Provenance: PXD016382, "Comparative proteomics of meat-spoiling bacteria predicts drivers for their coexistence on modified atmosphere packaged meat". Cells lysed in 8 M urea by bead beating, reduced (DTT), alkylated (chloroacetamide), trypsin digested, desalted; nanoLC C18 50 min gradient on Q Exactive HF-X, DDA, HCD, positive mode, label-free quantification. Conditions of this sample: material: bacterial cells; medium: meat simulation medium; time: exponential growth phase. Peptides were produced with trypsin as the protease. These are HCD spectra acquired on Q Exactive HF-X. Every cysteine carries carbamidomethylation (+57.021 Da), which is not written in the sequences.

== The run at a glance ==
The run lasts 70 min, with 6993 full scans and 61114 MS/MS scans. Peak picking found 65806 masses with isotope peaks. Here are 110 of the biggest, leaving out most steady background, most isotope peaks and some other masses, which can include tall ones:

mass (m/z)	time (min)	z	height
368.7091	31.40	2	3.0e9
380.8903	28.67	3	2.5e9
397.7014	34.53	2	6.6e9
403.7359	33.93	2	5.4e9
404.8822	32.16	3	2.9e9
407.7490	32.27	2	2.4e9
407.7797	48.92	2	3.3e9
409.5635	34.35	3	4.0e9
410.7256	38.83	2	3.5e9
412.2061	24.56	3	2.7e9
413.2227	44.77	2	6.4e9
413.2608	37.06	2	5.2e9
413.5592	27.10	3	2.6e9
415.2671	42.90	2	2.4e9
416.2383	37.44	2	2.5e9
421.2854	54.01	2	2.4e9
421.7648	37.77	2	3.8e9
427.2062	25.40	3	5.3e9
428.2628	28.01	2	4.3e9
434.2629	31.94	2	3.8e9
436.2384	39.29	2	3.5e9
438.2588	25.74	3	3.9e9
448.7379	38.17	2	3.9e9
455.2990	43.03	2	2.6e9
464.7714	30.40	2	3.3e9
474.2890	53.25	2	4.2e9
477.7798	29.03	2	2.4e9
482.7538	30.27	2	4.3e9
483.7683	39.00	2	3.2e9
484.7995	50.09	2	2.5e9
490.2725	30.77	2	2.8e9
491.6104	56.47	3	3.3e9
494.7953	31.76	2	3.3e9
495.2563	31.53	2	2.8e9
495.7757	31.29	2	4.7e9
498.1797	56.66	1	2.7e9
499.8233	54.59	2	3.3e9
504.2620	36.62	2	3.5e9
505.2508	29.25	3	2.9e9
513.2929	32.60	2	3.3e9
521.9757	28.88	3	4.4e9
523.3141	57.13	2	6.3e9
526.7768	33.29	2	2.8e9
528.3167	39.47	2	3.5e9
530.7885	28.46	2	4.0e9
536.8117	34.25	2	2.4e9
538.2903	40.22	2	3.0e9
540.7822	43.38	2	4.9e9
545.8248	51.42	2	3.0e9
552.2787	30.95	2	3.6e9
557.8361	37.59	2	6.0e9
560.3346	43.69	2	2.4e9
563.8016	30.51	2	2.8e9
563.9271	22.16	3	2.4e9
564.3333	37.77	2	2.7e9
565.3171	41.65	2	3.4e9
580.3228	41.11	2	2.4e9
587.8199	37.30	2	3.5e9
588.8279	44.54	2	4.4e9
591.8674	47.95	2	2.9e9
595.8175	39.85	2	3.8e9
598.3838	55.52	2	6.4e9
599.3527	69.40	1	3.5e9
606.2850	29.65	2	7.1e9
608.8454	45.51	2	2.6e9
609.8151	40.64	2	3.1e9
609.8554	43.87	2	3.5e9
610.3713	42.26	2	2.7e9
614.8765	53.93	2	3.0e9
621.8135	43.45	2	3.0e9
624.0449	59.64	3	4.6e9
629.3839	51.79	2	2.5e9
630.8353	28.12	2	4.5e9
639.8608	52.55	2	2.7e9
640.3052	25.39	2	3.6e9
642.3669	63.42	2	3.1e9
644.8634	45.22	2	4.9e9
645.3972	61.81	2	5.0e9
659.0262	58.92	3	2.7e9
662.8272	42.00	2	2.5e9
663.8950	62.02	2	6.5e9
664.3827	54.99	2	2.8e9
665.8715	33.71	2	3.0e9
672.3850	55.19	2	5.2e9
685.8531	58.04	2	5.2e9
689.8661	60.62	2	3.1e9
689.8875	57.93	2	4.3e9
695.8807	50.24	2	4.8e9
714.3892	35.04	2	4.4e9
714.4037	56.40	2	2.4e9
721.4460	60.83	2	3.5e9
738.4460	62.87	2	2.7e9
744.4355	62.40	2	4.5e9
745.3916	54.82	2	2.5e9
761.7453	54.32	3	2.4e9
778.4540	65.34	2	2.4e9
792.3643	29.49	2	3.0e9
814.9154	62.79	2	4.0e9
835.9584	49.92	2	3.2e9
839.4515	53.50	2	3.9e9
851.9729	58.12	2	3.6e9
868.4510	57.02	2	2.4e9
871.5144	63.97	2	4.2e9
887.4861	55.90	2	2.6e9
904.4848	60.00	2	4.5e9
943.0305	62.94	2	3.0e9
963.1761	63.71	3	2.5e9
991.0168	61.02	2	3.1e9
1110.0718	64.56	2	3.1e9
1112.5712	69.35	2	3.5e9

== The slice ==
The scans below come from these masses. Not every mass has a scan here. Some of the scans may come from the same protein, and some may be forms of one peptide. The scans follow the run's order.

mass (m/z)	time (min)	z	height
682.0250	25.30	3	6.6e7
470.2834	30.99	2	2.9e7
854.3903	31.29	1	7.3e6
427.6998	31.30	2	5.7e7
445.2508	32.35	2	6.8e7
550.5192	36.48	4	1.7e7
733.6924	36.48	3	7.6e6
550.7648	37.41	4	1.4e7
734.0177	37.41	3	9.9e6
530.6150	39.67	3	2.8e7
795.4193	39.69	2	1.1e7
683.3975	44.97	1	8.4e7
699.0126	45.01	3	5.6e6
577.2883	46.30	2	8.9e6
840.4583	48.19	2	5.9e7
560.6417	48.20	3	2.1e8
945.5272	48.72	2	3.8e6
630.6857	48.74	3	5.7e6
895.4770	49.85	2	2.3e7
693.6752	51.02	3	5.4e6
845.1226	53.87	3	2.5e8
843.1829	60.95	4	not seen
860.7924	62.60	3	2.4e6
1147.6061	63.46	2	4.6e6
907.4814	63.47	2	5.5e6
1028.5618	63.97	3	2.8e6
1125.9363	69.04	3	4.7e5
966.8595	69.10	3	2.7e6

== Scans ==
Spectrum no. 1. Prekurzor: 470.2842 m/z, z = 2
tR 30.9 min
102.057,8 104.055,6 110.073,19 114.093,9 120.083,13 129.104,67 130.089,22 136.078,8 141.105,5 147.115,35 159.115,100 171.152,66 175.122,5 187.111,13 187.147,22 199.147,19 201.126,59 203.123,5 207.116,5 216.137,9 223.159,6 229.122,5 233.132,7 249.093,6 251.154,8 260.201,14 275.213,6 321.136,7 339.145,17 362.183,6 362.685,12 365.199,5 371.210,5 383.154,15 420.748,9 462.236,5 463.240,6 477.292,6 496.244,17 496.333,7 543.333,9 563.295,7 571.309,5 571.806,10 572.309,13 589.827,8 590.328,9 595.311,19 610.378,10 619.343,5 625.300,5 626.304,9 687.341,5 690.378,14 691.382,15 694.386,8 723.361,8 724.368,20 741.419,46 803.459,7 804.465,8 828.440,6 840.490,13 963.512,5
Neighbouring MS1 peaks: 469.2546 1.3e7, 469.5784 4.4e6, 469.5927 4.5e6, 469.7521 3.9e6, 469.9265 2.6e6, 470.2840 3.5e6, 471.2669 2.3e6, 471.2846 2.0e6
Top candidate: VVMNHLVK
Reliability: confident
Also possible: none close
Protein: Glycoside hydrolase family 1 protein (CKN69_05800, A0A2R8A347)
Annotated peaks: 147.12 y_1, 496.33 y_4, 610.38 y_5, 741.42 y_6, 371.21 y_6++, 840.49 y_7, 420.75 y_7++, 199.15 b_2, 694.39 b_6, 129.10 y_1-H2O, 130.09 y_1-NH3, 171.15 a_2, 365.20 int. NHL, 383.15 int. MNH, 496.24 int. MNHL, 104.06 M immonium, 110.07 H immonium

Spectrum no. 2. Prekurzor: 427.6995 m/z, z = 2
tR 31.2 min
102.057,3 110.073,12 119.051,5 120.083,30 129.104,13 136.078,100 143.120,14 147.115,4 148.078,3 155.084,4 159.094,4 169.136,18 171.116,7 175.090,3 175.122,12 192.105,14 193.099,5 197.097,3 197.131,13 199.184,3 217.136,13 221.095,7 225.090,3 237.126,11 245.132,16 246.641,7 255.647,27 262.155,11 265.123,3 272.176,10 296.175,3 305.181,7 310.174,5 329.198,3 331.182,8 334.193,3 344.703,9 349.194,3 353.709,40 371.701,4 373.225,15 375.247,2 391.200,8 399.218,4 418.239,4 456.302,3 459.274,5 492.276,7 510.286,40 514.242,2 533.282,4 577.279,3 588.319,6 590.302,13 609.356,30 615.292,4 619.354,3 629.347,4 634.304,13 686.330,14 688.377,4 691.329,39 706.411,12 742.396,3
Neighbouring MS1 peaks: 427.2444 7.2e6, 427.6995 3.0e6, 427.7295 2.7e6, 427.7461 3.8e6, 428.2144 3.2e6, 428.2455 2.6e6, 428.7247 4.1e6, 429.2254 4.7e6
Top candidate: YGGWESR
Reliability: confident
Also possible: none close
Protein: Glycoside hydrolase family 1 protein (CKN69_05800, A0A2R8A347)
Annotated peaks: 175.12 y_1, 262.16 y_2, 391.20 y_3, 577.28 y_4, 634.30 y_5, 691.33 y_6, 221.10 b_2, 193.10 a_2, 102.06 E immonium, 136.08 Y immonium, 159.09 W immonium

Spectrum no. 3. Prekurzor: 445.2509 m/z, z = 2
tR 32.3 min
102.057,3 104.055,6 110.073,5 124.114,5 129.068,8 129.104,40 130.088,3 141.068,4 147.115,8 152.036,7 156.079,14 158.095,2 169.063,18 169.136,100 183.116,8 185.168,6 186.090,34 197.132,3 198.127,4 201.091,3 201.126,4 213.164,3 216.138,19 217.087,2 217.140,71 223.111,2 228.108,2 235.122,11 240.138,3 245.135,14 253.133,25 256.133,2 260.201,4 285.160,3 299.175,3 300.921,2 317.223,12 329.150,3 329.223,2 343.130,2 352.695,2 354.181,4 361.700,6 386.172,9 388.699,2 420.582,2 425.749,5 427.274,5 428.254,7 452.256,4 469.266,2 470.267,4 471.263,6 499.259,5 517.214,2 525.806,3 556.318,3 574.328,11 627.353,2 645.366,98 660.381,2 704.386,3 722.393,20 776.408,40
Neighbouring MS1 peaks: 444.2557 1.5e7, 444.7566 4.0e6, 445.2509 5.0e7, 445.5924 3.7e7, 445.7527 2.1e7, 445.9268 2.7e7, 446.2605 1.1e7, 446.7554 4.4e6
Top candidate: LMAEQGLK
Reliability: confident
Also possible: none close
Protein: Glycoside hydrolase family 1 protein (CKN69_05800, A0A2R8A347)
Annotated peaks: 147.12 y_1, 260.20 y_2, 317.22 y_3, 574.33 y_5, 645.37 y_6, 776.41 y_7, 245.14 b_2, 129.10 y_1-H2O, 130.09 y_1-NH3, 427.27 y_4-H2O, 428.25 y_4-NH3, 556.32 y_5-H2O, 627.35 y_6-H2O, 217.14 a_2, 299.18 int. QGL, 329.15 int. AEQ, 386.17 int. AEQG, 102.06 E immonium, 104.06 M immonium

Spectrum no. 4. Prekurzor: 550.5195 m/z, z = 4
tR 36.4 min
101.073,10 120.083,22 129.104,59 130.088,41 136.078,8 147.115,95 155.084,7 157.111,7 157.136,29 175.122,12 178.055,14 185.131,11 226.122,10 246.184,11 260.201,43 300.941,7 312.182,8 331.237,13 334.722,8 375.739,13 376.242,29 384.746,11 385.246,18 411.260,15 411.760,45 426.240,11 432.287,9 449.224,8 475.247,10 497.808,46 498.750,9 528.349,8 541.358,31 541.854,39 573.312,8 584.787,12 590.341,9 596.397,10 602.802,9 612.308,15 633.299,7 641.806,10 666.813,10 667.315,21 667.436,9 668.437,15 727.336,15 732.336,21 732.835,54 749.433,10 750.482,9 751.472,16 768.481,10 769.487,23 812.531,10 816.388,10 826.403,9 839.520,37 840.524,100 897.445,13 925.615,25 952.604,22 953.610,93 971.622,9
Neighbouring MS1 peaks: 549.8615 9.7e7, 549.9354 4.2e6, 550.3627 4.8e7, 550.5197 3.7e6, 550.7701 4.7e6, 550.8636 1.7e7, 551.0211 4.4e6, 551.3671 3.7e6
Top candidate: VPGATFQDTNGDVAVDHYHR
Reliability: fairly confident
Also possible: none close
Protein: Glycoside hydrolase family 1 protein (CKN69_05800, A0A2R8A347)
Annotated peaks: 175.12 y_1, 312.18 y_2, 475.25 y_3, 612.31 y_4, 727.34 y_5, 826.40 y_6, 897.45 y_7, 449.22 y_7++, 584.79 y_10++, 641.81 y_11++, 426.24 b_5, 573.31 b_6, 157.11 y_1-H2O, 633.30 y_11-NH3++, 101.07 Q immonium, 120.08 F immonium, 136.08 Y immonium
Likely also present: RLVQVATALK (2+, m/z 549.86): 147.12 y_1, 260.20 y_2, 331.24 y_3, 432.29 y_4, 596.40 b_5, 667.44 b_6, 768.48 b_7, 839.52 b_8, 952.60 b_9

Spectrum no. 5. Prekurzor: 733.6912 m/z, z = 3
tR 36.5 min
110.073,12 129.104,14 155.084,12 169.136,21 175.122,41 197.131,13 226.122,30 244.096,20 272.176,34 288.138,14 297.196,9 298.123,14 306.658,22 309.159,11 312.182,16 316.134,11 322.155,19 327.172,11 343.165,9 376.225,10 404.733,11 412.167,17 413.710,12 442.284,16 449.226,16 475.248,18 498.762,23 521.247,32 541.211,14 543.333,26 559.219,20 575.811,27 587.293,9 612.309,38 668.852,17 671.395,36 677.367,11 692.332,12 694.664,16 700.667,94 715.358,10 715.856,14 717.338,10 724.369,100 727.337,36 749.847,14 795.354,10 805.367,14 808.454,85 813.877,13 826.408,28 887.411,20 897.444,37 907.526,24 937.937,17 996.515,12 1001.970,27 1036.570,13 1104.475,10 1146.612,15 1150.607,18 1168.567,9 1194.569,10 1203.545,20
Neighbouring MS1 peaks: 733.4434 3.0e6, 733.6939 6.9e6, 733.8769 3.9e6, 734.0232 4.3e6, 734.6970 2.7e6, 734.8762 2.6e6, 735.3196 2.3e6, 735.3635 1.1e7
The same neutral mass as scan 4, in a different charge state and at about the same time. The peaks in common include that scan's y_1, y_2, y_3, y_4, y_5, y_6, y_7 and y_7++.
Top candidate: VPGATFQDTNGDVAVDHYHR
Reliability: confident
Also possible: none close
Protein: Glycoside hydrolase family 1 protein (CKN69_05800, A0A2R8A347)
Annotated peaks: 175.12 y_1, 312.18 y_2, 475.25 y_3, 612.31 y_4, 306.66 y_4++, 727.34 y_5, 826.41 y_6, 413.71 y_6++, 897.44 y_7, 449.23 y_7++, 996.52 y_8, 498.76 y_8++, 1168.57 y_10, 692.33 y_12++, 749.85 y_13++, 813.88 y_14++, 887.41 y_15++, 937.94 y_16++, 1001.97 y_18++, 700.67 y_19+++, 197.13 b_2, 1203.55 b_12, 805.37 y_14-NH3++, 169.14 a_2, 226.12 int. PGA, 327.17 int. PGAT, 343.17 int. GDVA, 110.07 H immonium
Likely also present: EWNEVHQTGLPR (2+, m/z 733.37): 272.18 y_2, 316.13 b_2, 442.28 y_4, 543.33 y_5, 559.22 b_4, 671.40 y_6, 795.35 b_6, 808.45 y_7, 907.53 y_8, 1036.57 y_9, 1150.61 y_10, 1194.57 b_10

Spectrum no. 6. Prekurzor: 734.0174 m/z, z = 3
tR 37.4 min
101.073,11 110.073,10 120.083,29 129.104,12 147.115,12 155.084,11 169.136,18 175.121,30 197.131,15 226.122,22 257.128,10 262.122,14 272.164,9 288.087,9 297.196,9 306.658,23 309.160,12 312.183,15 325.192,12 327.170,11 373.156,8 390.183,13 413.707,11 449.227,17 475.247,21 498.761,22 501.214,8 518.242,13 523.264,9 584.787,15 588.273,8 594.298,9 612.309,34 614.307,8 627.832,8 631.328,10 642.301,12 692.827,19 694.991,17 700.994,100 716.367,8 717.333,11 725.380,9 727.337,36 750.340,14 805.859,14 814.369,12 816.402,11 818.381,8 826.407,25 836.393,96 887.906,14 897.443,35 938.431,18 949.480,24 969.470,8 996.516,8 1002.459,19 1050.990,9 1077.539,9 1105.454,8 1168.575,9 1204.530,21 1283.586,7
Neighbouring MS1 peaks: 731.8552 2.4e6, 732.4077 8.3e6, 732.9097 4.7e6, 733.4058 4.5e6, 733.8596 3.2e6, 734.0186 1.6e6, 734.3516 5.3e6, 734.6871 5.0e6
Against scan 5, this peptide measures about 0.98 Da heavier. Shared peaks include that scan's y_5, y_6, y_6++, y_7, y_7++, y_8, y_8++ and y_10. Moved by the same mass, divided by the ion's charge: scan 5's b_12 to 1204.53, y_12++ to 692.83, y_13++ to 750.34, y_14++ to 814.37, y_15++ to 887.91.
Top candidate: VPGATFQDTN[Deamidated]GDVAVDHYHR
Reliability: confident
Also possible: none close
Protein: Glycoside hydrolase family 1 protein (CKN69_05800, A0A2R8A347)
Annotated peaks: 175.12 y_1, 312.18 y_2, 475.25 y_3, 612.31 y_4, 306.66 y_4++, 727.34 y_5, 826.41 y_6, 413.71 y_6++, 897.44 y_7, 449.23 y_7++, 996.52 y_8, 498.76 y_8++, 1168.58 y_10, 584.79 y_10++, 1283.59 y_11, 642.30 y_11++, 692.83 y_12++, 750.34 y_13++, 814.37 y_14++, 887.91 y_15++, 938.43 y_16++, 1002.46 y_18++, 1050.99 y_19++, 700.99 y_19+++, 197.13 b_2, 325.19 b_4, 816.40 b_8, 1204.53 b_12, 594.30 y_4-H2O, 805.86 y_14-NH3++, 169.14 a_2, 297.20 a_4, 155.08 int. PG, 226.12 int. PGA, 288.09 int. N[Deamidated]GD, 327.17 int. PGAT, 101.07 Q immonium, 110.07 H immonium, 120.08 F immonium

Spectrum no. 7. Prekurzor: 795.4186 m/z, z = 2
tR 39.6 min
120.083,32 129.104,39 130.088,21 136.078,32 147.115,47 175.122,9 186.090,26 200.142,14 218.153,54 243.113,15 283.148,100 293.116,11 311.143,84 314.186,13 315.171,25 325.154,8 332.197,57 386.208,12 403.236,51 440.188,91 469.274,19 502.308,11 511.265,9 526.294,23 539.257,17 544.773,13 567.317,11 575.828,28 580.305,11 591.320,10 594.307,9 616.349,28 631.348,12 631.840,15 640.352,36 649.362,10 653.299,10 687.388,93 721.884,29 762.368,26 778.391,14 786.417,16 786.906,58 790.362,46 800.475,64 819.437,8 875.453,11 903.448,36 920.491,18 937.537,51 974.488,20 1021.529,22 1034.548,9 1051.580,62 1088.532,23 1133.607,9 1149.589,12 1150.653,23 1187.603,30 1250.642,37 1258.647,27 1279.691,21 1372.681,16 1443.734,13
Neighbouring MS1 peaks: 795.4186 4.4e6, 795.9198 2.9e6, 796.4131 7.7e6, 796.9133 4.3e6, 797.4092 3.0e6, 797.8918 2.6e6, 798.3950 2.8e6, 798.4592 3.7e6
Top candidate: FYEVNHIANVANAK
Reliability: confident
Also possible: none close
Protein: Glycoside hydrolase family 1 protein (CKN69_05800, A0A2R8A347)
Annotated peaks: 147.12 y_1, 218.15 y_2, 332.20 y_3, 403.24 y_4, 502.31 y_5, 616.35 y_6, 687.39 y_7, 800.48 y_8, 937.54 y_9, 469.27 y_9++, 1051.58 y_10, 526.29 y_10++, 1150.65 y_11, 575.83 y_11++, 1279.69 y_12, 640.35 y_12++, 721.88 y_13++, 311.14 b_2, 440.19 b_3, 539.26 b_4, 653.30 b_5, 790.36 b_6, 903.45 b_7, 974.49 b_8, 1088.53 b_9, 544.77 b_9++, 1187.60 b_10, 594.31 b_10++, 1258.65 b_11, 1372.68 b_12, 1443.73 b_13, 129.10 y_1-H2O, 130.09 y_1-NH3, 200.14 y_2-H2O, 314.19 y_3-H2O, 315.17 y_3-NH3, 386.21 y_4-NH3, 1034.55 y_10-NH3, 567.32 y_11-NH3++, 631.35 y_12-H2O++, 631.84 y_12-NH3++, 283.15 a_2, 511.27 a_4, 762.37 a_6, 875.45 a_7, 786.42 prec-H2O++, 786.91 prec-NH3++, 293.12 int. YE, 120.08 F immonium, 136.08 Y immonium
Likely also present: GQGVTQTTLDTTVDR (2+, m/z 796.41): 175.12 y_1, 186.09 b_2, 243.11 b_3, 591.32 y_5, 819.44 y_7, 1021.53 y_9, 1149.59 y_10, 1250.64 y_11

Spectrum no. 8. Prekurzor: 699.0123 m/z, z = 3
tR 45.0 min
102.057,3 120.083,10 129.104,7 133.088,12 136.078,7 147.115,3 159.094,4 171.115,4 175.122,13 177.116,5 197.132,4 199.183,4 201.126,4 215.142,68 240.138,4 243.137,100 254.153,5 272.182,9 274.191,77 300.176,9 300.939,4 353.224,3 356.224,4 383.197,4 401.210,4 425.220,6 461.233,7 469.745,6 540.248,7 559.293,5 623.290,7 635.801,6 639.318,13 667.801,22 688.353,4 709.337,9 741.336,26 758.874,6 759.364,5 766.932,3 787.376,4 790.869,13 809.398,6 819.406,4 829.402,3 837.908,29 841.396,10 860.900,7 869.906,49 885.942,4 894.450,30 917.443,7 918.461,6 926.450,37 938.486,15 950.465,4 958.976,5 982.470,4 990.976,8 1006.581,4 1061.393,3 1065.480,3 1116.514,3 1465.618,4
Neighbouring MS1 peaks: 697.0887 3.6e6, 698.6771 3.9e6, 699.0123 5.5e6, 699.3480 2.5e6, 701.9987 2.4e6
Top candidate: IEIGTVFPNNRDDSM[Oxidation]DVR selected as M+1
Reliability: confident
Also possible: none close
Protein: Cell shape-determining protein MreB (mreB, A0A2R7ZZ48)
Annotated peaks: 175.12 y_1, 274.19 y_2, 623.29 y_5, 667.80 y_11++, 741.34 y_12++, 790.87 y_13++, 841.40 y_14++, 869.91 y_15++, 926.45 y_16++, 990.98 y_17++, 243.14 b_2, 356.22 b_3, 559.29 y_5-CH4SO, 635.80 y_11-CH4SO++, 709.34 y_12-CH4SO++, 758.87 y_13-CH4SO++, 809.40 y_14-CH4SO++, 837.91 y_15-CH4SO++, 860.90 y_15-H2O++, 894.45 y_16-CH4SO++, 917.44 y_16-H2O++, 958.98 y_17-CH4SO++, 215.14 a_2, 171.12 int. IG, 201.13 int. TV, 401.21 int. EIGT, 102.06 E immonium, 120.08 F immonium

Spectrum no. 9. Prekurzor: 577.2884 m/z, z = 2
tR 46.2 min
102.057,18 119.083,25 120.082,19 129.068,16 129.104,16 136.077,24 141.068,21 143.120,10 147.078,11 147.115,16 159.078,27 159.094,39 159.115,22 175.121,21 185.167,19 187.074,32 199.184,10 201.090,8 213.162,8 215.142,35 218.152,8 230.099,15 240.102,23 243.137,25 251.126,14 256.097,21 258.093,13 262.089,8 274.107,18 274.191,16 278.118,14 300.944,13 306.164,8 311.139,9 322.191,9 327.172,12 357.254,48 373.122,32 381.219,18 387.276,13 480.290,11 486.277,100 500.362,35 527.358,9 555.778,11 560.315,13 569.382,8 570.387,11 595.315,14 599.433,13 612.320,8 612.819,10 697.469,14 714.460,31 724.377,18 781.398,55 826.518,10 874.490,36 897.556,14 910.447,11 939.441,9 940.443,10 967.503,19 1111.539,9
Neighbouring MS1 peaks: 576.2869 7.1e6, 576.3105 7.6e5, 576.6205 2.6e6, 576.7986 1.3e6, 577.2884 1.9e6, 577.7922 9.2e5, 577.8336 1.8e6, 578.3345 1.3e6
Top candidate: GESVWDVYAK
Reliability: confident
Also possible: none close
Protein: Glycoside hydrolase family 1 protein (CKN69_05800, A0A2R8A347)
Annotated peaks: 147.12 y_1, 218.15 y_2, 381.22 y_3, 480.29 y_4, 595.32 y_5, 781.40 y_6, 967.50 y_8, 187.07 b_2, 274.11 b_3, 129.10 y_1-H2O, 256.10 b_3-H2O, 159.08 a_2, 102.06 E immonium, 136.08 Y immonium, 159.09 W immonium
Likely also present: EQAEGLGIPLK (2+, m/z 577.83): 357.25 y_3, 697.47 y_7, 826.52 y_8, 897.56 y_9

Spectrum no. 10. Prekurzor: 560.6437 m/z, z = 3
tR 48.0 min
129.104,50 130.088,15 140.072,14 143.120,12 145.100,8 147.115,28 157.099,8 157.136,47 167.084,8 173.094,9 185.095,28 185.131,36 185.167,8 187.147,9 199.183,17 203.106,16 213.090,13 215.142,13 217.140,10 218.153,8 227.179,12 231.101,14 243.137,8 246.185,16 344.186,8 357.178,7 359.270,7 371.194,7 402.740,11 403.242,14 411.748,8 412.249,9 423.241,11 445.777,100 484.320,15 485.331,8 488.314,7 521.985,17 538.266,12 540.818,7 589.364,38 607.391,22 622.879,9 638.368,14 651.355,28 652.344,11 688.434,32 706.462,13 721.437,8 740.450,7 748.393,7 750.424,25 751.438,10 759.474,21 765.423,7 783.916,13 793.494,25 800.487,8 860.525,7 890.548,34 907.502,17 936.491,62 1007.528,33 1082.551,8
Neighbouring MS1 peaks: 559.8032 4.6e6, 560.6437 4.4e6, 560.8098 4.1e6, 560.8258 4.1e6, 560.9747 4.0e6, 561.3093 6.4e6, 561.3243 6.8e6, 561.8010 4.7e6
Top candidate: LAGDKLDSEITQYVK
Reliability: confident
Also possible: none close
Protein: Cell shape-determining protein MreB (mreB, A0A2R7ZZ48)
Annotated peaks: 147.12 y_1, 246.19 y_2, 751.44 y_6, 1082.55 y_9, 748.39 y_13++, 783.92 y_14++, 185.13 b_2, 357.18 b_4, 129.10 y_1-H2O, 130.09 y_1-NH3, 157.14 a_2
Likely also present: IAGEVLDTFR (2+, m/z 560.81): 423.24 y_3, 538.27 y_4, 651.36 y_5, 750.42 y_6, 936.49 y_8, 1007.53 y_9

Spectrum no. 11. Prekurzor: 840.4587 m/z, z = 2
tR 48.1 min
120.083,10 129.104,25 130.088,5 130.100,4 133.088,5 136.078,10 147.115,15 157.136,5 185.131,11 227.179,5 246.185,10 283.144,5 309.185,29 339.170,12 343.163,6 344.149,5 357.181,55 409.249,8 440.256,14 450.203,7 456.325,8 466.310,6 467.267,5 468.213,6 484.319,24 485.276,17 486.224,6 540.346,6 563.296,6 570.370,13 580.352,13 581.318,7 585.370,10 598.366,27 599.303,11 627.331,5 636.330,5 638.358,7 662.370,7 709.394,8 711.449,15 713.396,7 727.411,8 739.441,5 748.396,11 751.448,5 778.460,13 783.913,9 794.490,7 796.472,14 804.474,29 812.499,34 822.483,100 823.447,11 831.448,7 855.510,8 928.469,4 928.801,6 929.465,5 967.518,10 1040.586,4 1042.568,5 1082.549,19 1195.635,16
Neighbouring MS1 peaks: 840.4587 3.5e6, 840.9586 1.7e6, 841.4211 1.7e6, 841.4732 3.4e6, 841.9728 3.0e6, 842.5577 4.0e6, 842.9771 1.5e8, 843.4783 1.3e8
Same neutral mass as scan 10, in a different charge state and at about the same time. Recurring here: scan 10's b_2, b_4, y_1, y_2, y_6, y_9, y_13++ and y_14++.
Top candidate: LAGDKLDSEITQYVK
Reliability: confident
Also possible: none close
Protein: Cell shape-determining protein MreB (mreB, A0A2R7ZZ48)
Annotated peaks: 147.12 y_1, 246.19 y_2, 409.25 y_3, 638.36 y_5, 751.45 y_6, 967.52 y_8, 1082.55 y_9, 1195.64 y_10, 662.37 y_11++, 748.40 y_13++, 783.91 y_14++, 185.13 b_2, 357.18 b_4, 485.28 b_5, 598.37 b_6, 713.40 b_7, 929.47 b_9, 636.33 b_12++, 129.10 y_1-H2O, 130.09 y_1-NH3, 339.17 b_4-H2O, 467.27 b_5-H2O, 580.35 b_6-H2O, 563.30 b_11-H2O++, 627.33 b_12-H2O++, 157.14 a_2, 570.37 a_6, 831.45 prec-H2O++, 136.08 Y immonium

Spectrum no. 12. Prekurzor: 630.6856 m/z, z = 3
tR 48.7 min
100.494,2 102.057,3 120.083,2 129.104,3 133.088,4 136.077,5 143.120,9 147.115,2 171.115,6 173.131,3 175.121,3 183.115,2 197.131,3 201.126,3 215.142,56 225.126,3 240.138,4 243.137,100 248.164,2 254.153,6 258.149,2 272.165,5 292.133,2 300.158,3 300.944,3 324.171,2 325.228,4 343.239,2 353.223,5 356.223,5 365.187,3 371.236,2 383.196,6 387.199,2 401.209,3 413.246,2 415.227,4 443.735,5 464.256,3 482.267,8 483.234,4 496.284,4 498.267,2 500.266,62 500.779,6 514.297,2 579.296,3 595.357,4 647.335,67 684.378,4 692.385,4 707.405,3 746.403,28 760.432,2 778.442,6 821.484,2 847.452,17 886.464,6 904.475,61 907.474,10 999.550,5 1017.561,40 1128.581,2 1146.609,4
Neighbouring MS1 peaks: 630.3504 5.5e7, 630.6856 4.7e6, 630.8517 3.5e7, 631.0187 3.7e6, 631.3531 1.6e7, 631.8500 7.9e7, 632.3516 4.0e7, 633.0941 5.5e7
Top candidate: TAESIKIEIGTVFPNNR selected as M+1
Reliability: confident
Also possible: none close
Protein: Cell shape-determining protein MreB (mreB, A0A2R7ZZ48)
Annotated peaks: 175.12 y_1, 500.27 y_4, 647.34 y_5, 324.17 y_5++, 746.40 y_6, 847.45 y_7, 904.48 y_8, 1017.56 y_9, 1146.61 y_10, 483.23 y_4-NH3, 415.23 y_7-H2O++, 886.46 y_8-H2O, 443.74 y_8-H2O++, 999.55 y_9-H2O, 143.12 int. IG-CO, 171.12 int. IG, 173.13 int. SI-CO, 183.12 int. SI-H2O, 201.13 int. SI, 215.14 int. IE-CO, 225.13 int. IE-H2O, 240.14 int. GTV-H2O, 243.14 int. IE, 254.15 int. IGT-H2O, 258.15 int. GTV, 272.17 int. IGT, 300.16 int. EIG, 353.22 int. KIE-H2O, 356.22 int. IEI, 371.24 int. KIE, 401.21 int. AESI, 413.25 int. IEIG, 102.06 E immonium, 120.08 F immonium

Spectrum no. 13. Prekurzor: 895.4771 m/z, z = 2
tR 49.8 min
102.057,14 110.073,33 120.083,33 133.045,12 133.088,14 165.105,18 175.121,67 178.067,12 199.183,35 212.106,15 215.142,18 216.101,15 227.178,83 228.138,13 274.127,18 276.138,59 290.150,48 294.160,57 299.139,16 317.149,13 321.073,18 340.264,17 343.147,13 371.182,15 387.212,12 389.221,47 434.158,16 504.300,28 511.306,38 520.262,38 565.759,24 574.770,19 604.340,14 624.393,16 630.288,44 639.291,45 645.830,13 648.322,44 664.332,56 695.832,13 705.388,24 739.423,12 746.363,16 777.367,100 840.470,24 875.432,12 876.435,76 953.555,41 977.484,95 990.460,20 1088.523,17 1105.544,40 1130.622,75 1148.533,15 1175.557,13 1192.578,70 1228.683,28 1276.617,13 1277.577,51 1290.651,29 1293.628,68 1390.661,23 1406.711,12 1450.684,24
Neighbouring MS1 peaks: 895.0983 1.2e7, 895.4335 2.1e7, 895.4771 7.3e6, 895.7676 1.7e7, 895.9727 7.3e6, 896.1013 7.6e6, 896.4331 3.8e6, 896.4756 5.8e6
Top candidate: ILICCPTNITSIEQK
Reliability: fairly confident
Also possible: none close
Protein: Cell shape-determining protein MreB (mreB, A0A2R7ZZ48)
Annotated peaks: 604.34 y_5, 705.39 y_6, 1130.62 y_10, 1290.65 y_11, 645.83 y_11++, 1450.68 y_12, 227.18 b_2, 340.26 b_3, 199.18 a_2, 102.06 E immonium, 133.05 C(cam) immonium

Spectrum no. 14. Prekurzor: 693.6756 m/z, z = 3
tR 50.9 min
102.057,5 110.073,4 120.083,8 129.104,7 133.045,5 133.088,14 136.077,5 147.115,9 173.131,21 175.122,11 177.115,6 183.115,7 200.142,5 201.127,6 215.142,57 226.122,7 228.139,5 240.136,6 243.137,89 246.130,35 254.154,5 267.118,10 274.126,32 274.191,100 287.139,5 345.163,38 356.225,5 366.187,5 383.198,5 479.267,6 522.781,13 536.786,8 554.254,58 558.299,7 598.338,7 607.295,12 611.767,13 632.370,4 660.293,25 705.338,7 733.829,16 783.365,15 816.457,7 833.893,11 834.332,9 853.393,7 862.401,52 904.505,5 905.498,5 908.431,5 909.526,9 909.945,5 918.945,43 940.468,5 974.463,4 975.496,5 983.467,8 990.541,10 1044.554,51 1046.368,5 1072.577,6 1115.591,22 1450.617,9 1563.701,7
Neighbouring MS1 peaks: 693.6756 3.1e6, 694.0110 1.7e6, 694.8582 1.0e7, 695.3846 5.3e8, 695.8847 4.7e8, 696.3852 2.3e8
Top candidate: IEIGTVFPN[Deamidated]NRDDSMDVR
Reliability: fairly confident
Also possible: none close
Protein: Cell shape-determining protein MreB (mreB, A0A2R7ZZ48)
Annotated peaks: 175.12 y_1, 274.19 y_2, 607.30 y_5, 554.25 y_9++, 611.77 y_10++, 660.29 y_11++, 733.83 y_12++, 783.37 y_13++, 833.89 y_14++, 862.40 y_15++, 918.95 y_16++, 983.47 y_17++, 243.14 b_2, 356.23 b_3, 853.39 y_15-H2O++, 909.95 y_16-H2O++, 974.46 y_17-H2O++, 215.14 a_2, 173.13 int. TV-CO, 183.12 int. TV-H2O, 201.13 int. TV, 102.06 E immonium, 120.08 F immonium

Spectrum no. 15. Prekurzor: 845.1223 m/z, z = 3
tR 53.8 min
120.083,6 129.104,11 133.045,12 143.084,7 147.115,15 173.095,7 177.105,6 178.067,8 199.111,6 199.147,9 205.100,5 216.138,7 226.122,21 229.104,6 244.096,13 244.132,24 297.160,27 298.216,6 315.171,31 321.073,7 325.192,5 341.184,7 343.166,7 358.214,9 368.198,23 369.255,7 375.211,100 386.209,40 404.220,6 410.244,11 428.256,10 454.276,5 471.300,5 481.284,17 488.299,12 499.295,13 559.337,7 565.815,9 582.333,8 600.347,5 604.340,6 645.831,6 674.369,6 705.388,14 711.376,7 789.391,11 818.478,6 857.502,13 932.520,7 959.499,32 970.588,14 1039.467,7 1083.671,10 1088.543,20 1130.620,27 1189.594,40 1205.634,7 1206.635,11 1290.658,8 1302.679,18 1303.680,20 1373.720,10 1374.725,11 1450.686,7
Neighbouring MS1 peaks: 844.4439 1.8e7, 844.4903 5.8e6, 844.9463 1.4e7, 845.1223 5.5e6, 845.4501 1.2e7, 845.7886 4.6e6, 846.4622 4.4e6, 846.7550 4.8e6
Against scan 13, the neutral mass is about 743.41 Da heavier. Shared peaks include that scan's y_5, y_6, y_10, y_11, y_11++ and y_12. Shifted by that mass: scan 13's b_2 to 970.59 (b_9 here), b_3 to 1083.67 (b_10 here).
Top candidate: GFLSKPNILICCPTNITSIEQK
Reliability: confident
Also possible: none close
Protein: Cell shape-determining protein MreB (mreB, A0A2R7ZZ48)
Annotated peaks: 147.12 y_1, 404.22 y_3, 604.34 y_5, 705.39 y_6, 818.48 y_7, 932.52 y_8, 1130.62 y_10, 565.82 y_10++, 1290.66 y_11, 645.83 y_11++, 1450.69 y_12, 205.10 b_2, 857.50 b_8, 970.59 b_9, 1083.67 b_10, 129.10 y_1-H2O, 386.21 y_3-H2O, 499.30 y_4-H2O, 177.11 a_2, 325.19 int. PNI, 120.08 F immonium, 133.05 C(cam) immonium
Likely also present: AATAALTEGIDDALPMK (2+, m/z 844.44): 143.08 b_2, 244.13 b_3, 315.17 b_4, 375.21 y_3, 488.30 y_4, 559.34 y_5, 600.35 b_7, 674.37 y_6, 789.39 y_7, 959.50 y_9, 1088.54 y_10, 1189.59 y_11, 1302.68 y_12, 1373.72 y_13

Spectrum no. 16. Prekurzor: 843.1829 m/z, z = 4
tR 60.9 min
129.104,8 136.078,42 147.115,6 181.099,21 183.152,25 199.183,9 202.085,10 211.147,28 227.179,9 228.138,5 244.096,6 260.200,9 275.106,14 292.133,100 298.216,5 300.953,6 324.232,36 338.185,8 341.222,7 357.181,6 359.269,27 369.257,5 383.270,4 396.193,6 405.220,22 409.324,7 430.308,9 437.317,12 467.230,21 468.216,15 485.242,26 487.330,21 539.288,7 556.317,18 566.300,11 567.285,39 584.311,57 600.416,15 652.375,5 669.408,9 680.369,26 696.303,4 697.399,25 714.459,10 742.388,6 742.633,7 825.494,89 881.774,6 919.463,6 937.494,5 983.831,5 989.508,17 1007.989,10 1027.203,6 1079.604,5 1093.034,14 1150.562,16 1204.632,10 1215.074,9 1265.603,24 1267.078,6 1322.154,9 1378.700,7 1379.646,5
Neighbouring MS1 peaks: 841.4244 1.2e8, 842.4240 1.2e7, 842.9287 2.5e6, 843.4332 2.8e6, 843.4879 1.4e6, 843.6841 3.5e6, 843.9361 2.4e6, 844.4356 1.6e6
Top candidate: YQLPILITENGLGAFDKLESDDKINDEYR
Reliability: fairly confident
Also possible: none close
Protein: Glycoside hydrolase family 1 protein (CKN69_05800, A0A2R8A347)
Annotated peaks: 338.19 y_2, 467.23 y_3, 696.30 y_5, 937.49 y_7, 1007.99 y_17++, 1093.03 y_19++, 292.13 b_2, 405.22 b_3, 396.19 y_6-H2O++, 919.46 y_7-H2O, 275.11 b_2-NH3, 485.24 b_4-NH3, 228.14 int. GLG, 324.23 int. LPI, 437.32 int. LPIL, 136.08 Y immonium

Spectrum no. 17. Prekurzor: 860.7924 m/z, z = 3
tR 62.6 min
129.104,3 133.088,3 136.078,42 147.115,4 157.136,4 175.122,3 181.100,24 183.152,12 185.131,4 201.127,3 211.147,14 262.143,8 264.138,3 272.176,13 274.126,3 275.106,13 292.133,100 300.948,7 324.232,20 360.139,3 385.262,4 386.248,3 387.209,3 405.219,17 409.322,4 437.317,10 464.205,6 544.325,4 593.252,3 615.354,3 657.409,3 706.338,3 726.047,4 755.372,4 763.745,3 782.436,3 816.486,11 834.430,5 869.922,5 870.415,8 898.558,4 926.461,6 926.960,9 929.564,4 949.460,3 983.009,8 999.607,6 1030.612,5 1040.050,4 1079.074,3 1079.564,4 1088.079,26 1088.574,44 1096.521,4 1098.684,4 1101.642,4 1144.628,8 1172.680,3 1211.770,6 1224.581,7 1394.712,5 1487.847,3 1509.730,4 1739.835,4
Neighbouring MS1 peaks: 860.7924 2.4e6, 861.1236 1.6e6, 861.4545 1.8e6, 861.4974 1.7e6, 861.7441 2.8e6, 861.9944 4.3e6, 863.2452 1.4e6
Top candidate: YQLPILITEN[Deamidated]GLGAFDKLESDDK
Reliability: leaning
Also possible: YQLPILITENGLGAFDKLESDDK selected as M+1 [doubtful]
Protein: Glycoside hydrolase family 1 protein (CKN69_05800, A0A2R8A347)
Annotated peaks for the first candidate: 147.12 y_1, 262.14 y_2, 464.21 y_4, 593.25 y_5, 706.34 y_6, 834.43 y_7, 949.46 y_8, 1096.52 y_9, 1224.58 y_11, 1394.71 y_13, 1509.73 y_14, 755.37 y_14++, 1739.84 y_16, 870.42 y_16++, 926.96 y_17++, 1040.05 y_19++, 1088.57 y_20++, 726.05 y_20+++, 763.75 y_21+++, 292.13 b_2, 405.22 b_3, 615.35 b_5, 129.10 y_1-H2O, 1079.56 y_20-H2O++, 274.13 b_2-H2O, 275.11 b_2-NH3, 387.21 b_3-H2O, 264.14 a_2, 183.15 int. LP-CO, 211.15 int. LP, 324.23 int. LPI, 437.32 int. LPIL, 136.08 Y immonium

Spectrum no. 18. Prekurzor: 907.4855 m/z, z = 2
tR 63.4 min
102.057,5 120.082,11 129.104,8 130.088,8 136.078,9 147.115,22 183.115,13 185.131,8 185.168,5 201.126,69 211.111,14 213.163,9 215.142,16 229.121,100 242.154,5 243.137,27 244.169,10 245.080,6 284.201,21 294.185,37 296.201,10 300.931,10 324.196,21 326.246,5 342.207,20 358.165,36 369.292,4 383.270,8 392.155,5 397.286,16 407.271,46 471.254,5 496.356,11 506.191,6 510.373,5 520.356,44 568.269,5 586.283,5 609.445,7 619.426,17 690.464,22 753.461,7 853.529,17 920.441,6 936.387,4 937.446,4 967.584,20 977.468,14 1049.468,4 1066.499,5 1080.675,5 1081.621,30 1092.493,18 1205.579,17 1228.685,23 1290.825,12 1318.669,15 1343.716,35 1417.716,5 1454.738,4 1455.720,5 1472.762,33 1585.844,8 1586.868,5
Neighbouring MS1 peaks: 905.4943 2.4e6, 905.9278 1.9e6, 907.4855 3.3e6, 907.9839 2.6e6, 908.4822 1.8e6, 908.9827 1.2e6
Top candidate: EVIEDFNNYAVILFK
Reliability: confident
Also possible: none close
Protein: Glycoside hydrolase family 1 protein (CKN69_05800, A0A2R8A347)
Annotated peaks: 147.12 y_1, 294.19 y_2, 407.27 y_3, 520.36 y_4, 619.43 y_5, 690.46 y_6, 853.53 y_7, 1081.62 y_9, 1228.69 y_10, 1343.72 y_11, 1472.76 y_12, 1585.84 y_13, 229.12 b_2, 342.21 b_3, 471.25 b_4, 586.28 b_5, 129.10 y_1-H2O, 130.09 y_1-NH3, 1454.74 y_12-H2O, 211.11 b_2-H2O, 324.20 b_3-H2O, 568.27 b_5-H2O, 102.06 a_1, 201.13 a_2, 185.17 int. VI-CO, 213.16 int. VI, 215.14 int. IE-CO, 243.14 int. IE, 245.08 int. ED, 326.25 int. VIL, 358.17 int. IED, 120.08 F immonium, 136.08 Y immonium
Likely also present: IAVLVLLDGTTDEEVAR (2+, m/z 907.51): 185.13 b_2, 284.20 b_3, 397.29 b_4, 496.36 b_5, 609.45 b_6, 920.44 y_8, 977.47 y_9, 1092.49 y_10, 1205.58 y_11, 1318.67 y_12

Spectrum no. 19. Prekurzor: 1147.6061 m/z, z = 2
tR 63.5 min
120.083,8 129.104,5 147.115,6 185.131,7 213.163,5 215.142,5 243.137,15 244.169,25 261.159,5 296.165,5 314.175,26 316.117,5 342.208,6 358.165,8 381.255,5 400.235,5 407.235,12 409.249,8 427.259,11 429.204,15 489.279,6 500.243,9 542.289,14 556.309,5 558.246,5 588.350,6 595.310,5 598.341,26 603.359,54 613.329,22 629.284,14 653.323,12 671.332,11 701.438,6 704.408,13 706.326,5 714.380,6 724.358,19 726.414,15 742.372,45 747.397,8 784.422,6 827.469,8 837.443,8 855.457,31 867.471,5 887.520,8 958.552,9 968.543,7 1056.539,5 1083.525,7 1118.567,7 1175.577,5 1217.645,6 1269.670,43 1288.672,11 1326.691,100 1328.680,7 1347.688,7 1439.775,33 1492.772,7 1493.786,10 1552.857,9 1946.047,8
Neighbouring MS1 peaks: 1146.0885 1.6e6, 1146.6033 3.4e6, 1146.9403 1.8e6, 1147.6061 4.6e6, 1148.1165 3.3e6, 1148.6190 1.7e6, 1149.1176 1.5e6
Top candidate: ELAIEDALIGPSFAYTPVYPK
Reliability: fairly confident
Also possible: none close
Protein: Glycoside hydrolase family 1 protein (CKN69_05800, A0A2R8A347)
Annotated peaks: 147.12 y_1, 244.17 y_2, 407.24 y_3, 603.36 y_5, 704.41 y_6, 867.47 y_7, 1269.67 y_11, 1326.69 y_12, 1439.78 y_13, 1552.86 y_14, 243.14 b_2, 314.18 b_3, 427.26 b_4, 556.31 b_5, 671.33 b_6, 742.37 b_7, 855.46 b_8, 968.54 b_9, 129.10 y_1-H2O, 489.28 y_4-NH3, 296.17 b_3-H2O, 409.25 b_4-H2O, 653.32 b_6-H2O, 724.36 b_7-H2O, 837.44 b_8-H2O, 215.14 a_2, 714.38 a_7, 185.13 int. LA, 316.12 int. EDA, 358.17 int. IED, 381.26 int. LIGP, 429.20 int. AIED, 120.08 F immonium

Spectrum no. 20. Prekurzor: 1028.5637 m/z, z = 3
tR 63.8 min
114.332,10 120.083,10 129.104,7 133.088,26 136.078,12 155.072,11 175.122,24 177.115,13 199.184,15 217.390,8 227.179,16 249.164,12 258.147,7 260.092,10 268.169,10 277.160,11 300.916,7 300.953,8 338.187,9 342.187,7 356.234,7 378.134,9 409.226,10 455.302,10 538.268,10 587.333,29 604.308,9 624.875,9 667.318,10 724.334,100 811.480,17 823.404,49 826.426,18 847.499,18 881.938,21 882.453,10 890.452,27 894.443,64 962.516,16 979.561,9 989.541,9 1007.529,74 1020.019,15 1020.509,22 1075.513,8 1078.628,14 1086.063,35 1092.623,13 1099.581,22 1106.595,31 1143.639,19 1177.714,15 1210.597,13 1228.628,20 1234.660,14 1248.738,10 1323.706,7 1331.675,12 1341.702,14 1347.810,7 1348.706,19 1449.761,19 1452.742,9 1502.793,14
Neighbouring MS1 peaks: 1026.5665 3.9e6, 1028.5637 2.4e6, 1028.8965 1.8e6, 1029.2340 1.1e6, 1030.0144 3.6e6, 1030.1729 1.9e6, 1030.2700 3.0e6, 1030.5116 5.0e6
Top candidate: GKGIVLNEPAVVAVDTATNQVLAVGEEAYR
Reliability: confident
Also possible: none close
Protein: Cell shape-determining protein MreB (mreB, A0A2R7ZZ48)
Annotated peaks: 175.12 y_1, 338.19 y_2, 409.23 y_3, 538.27 y_4, 667.32 y_5, 724.33 y_6, 823.40 y_7, 894.44 y_8, 1007.53 y_9, 1106.60 y_10, 1234.66 y_11, 1348.71 y_12, 1449.76 y_13, 356.23 b_4, 455.30 b_5, 811.48 b_8, 979.56 b_10, 1078.63 b_11, 1177.71 b_12, 1248.74 b_13, 624.88 b_13++, 1347.81 b_14, 989.54 b_20++, 1331.68 y_12-NH3, 1502.79 y_14-H2O, 268.17 int. PAV, 136.08 Y immonium

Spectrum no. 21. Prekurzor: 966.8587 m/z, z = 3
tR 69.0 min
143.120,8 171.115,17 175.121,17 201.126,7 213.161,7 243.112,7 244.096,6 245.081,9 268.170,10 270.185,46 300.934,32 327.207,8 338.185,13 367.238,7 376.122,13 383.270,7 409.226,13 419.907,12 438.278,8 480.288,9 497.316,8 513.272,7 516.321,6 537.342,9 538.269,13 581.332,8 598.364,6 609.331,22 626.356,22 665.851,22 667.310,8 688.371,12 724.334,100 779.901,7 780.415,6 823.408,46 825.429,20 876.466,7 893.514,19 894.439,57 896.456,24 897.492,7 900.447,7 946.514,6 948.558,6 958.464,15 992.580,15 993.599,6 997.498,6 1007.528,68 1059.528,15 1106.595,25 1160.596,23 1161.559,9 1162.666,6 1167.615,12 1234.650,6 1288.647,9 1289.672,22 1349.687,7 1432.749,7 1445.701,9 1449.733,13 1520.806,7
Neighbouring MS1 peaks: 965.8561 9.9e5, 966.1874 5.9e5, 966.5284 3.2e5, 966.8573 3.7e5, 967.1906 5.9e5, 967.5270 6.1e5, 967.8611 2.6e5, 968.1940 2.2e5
Top candidate: GIVLNEPAVVAIDTTNGQVLAVGEEAYR
Reliability: tentative
Also possible: GIVLNEPAVVAVDTATNQVLAVGEEAYR [doubtful]
Annotated peaks for the first candidate: 175.12 y_1, 338.19 y_2, 409.23 y_3, 538.27 y_4, 667.31 y_5, 724.33 y_6, 823.41 y_7, 894.44 y_8, 1007.53 y_9, 1106.60 y_10, 1234.65 y_11, 171.12 b_2, 270.19 b_3, 383.27 b_4, 497.32 b_5, 626.36 b_6, 893.51 b_9, 992.58 b_10, 480.29 b_5-NH3, 609.33 b_6-NH3, 143.12 a_2, 598.36 a_6, 213.16 int. IV, 244.10 int. NE, 268.17 int. PAV, 327.21 int. VLN, 367.24 int. PAVV, 438.28 int. PAVVA

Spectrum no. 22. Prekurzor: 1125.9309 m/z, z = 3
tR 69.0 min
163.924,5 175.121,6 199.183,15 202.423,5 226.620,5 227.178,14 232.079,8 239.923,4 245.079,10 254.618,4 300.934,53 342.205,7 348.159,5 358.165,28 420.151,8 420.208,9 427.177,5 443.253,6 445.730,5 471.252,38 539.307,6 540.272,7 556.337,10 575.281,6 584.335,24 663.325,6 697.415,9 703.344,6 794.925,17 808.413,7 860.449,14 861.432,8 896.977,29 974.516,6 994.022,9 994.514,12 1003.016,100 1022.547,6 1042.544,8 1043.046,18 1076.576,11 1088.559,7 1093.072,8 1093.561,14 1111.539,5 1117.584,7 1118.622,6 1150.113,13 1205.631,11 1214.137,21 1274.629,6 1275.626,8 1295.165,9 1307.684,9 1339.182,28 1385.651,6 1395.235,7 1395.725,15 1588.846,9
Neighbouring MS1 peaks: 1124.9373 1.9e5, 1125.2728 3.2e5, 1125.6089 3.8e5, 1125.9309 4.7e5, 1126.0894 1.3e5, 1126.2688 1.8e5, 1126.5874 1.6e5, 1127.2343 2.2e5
Top candidate: LIDELLSYQ[Deamidated]ITPVVTLYHWDIPQALM[Oxidation]ER selected as M+2
Reliability: tentative
Also possible: LIDELLSYQITPVVTLYHWDIPQ[Deamidated]ALM[Oxidation]ER selected as M+2 [doubtful]
Protein: Glycoside hydrolase family 1 protein (CKN69_05800, A0A2R8A347)
Annotated peaks for the first candidate: 175.12 y_1, 860.45 y_7, 1088.56 y_9, 1274.63 y_10, 994.02 y_16++, 1042.54 y_17++, 1093.07 y_18++, 1214.14 y_20++, 1339.18 y_22++, 1395.73 y_23++, 227.18 b_2, 342.21 b_3, 471.25 b_4, 584.34 b_5, 697.42 b_6, 1076.58 b_9, 1205.63 y_20-NH3++, 199.18 a_2, 443.25 a_4, 556.34 a_5, 358.17 int. IDE, 1043.05 y_17++ 13C, 1275.63 y_10 13C

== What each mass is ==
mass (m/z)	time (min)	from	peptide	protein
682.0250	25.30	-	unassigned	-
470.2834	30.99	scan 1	VVMNHLVK	Glycoside hydrolase family 1 protein (A0A2R8A347)
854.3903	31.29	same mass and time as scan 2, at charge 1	YGGWESR	Glycoside hydrolase family 1 protein (A0A2R8A347)
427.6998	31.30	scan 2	YGGWESR	Glycoside hydrolase family 1 protein (A0A2R8A347)
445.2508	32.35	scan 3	LMAEQGLK	Glycoside hydrolase family 1 protein (A0A2R8A347)
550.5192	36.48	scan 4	VPGATFQDTNGDVAVDHYHR	Glycoside hydrolase family 1 protein (A0A2R8A347)
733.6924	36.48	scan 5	VPGATFQDTNGDVAVDHYHR	Glycoside hydrolase family 1 protein (A0A2R8A347)
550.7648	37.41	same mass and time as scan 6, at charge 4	VPGATFQDTN[Deamidated]GDVAVDHYHR	Glycoside hydrolase family 1 protein (A0A2R8A347)
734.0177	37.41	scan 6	VPGATFQDTN[Deamidated]GDVAVDHYHR	Glycoside hydrolase family 1 protein (A0A2R8A347)
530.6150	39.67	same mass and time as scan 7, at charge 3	FYEVNHIANVANAK	Glycoside hydrolase family 1 protein (A0A2R8A347)
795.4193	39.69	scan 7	FYEVNHIANVANAK	Glycoside hydrolase family 1 protein (A0A2R8A347)
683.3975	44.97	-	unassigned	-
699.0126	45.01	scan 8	IEIGTVFPNNRDDSM[Oxidation]DVR selected as M+1	mreB
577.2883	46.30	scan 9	GESVWDVYAK	Glycoside hydrolase family 1 protein (A0A2R8A347)
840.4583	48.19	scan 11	LAGDKLDSEITQYVK	mreB
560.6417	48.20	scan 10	LAGDKLDSEITQYVK	mreB
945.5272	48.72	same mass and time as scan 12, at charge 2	TAESIKIEIGTVFPNNR selected as M+1	mreB
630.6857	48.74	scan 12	TAESIKIEIGTVFPNNR selected as M+1	mreB
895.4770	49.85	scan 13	ILICCPTNITSIEQK	mreB
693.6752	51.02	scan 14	IEIGTVFPN[Deamidated]NRDDSMDVR	mreB
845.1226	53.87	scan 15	GFLSKPNILICCPTNITSIEQK	mreB
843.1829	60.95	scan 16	YQLPILITENGLGAFDKLESDDKINDEYR	Glycoside hydrolase family 1 protein (A0A2R8A347)
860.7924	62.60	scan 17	YQLPILITEN[Deamidated]GLGAFDKLESDDK (uncertain)	Glycoside hydrolase family 1 protein (A0A2R8A347)
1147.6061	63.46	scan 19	ELAIEDALIGPSFAYTPVYPK	Glycoside hydrolase family 1 protein (A0A2R8A347)
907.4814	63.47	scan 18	EVIEDFNNYAVILFK	Glycoside hydrolase family 1 protein (A0A2R8A347)
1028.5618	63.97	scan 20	GKGIVLNEPAVVAVDTATNQVLAVGEEAYR	mreB
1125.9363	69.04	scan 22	LIDELLSYQ[Deamidated]ITPVVTLYHWDIPQALM[Oxidation]ER selected as M+2 (uncertain)	Glycoside hydrolase family 1 protein (A0A2R8A347)
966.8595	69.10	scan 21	GIVLNEPAVVAIDTTNGQVLAVGEEAYR (uncertain)	-

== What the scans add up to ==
- Scans 1, 2, 3, 4, 5, 6, 7, 9, 16, 17, 18, 19 and 22: 11 peptides of Glycoside hydrolase family 1 protein (CKN69_05800, A0A2R8A347). These scans cover residues 34-63, 70-77, 107-156, 194-207, 214-234, 267-274 and 372-400 of its 481 residues.
- Scans 8, 10, 11, 12, 13, 14, 15 and 20: 6 peptides of Cell shape-determining protein MreB (mreB, A0A2R7ZZ48). These scans cover residues 20-49, 90-111, 176-190 and 201-224 of its 328 residues.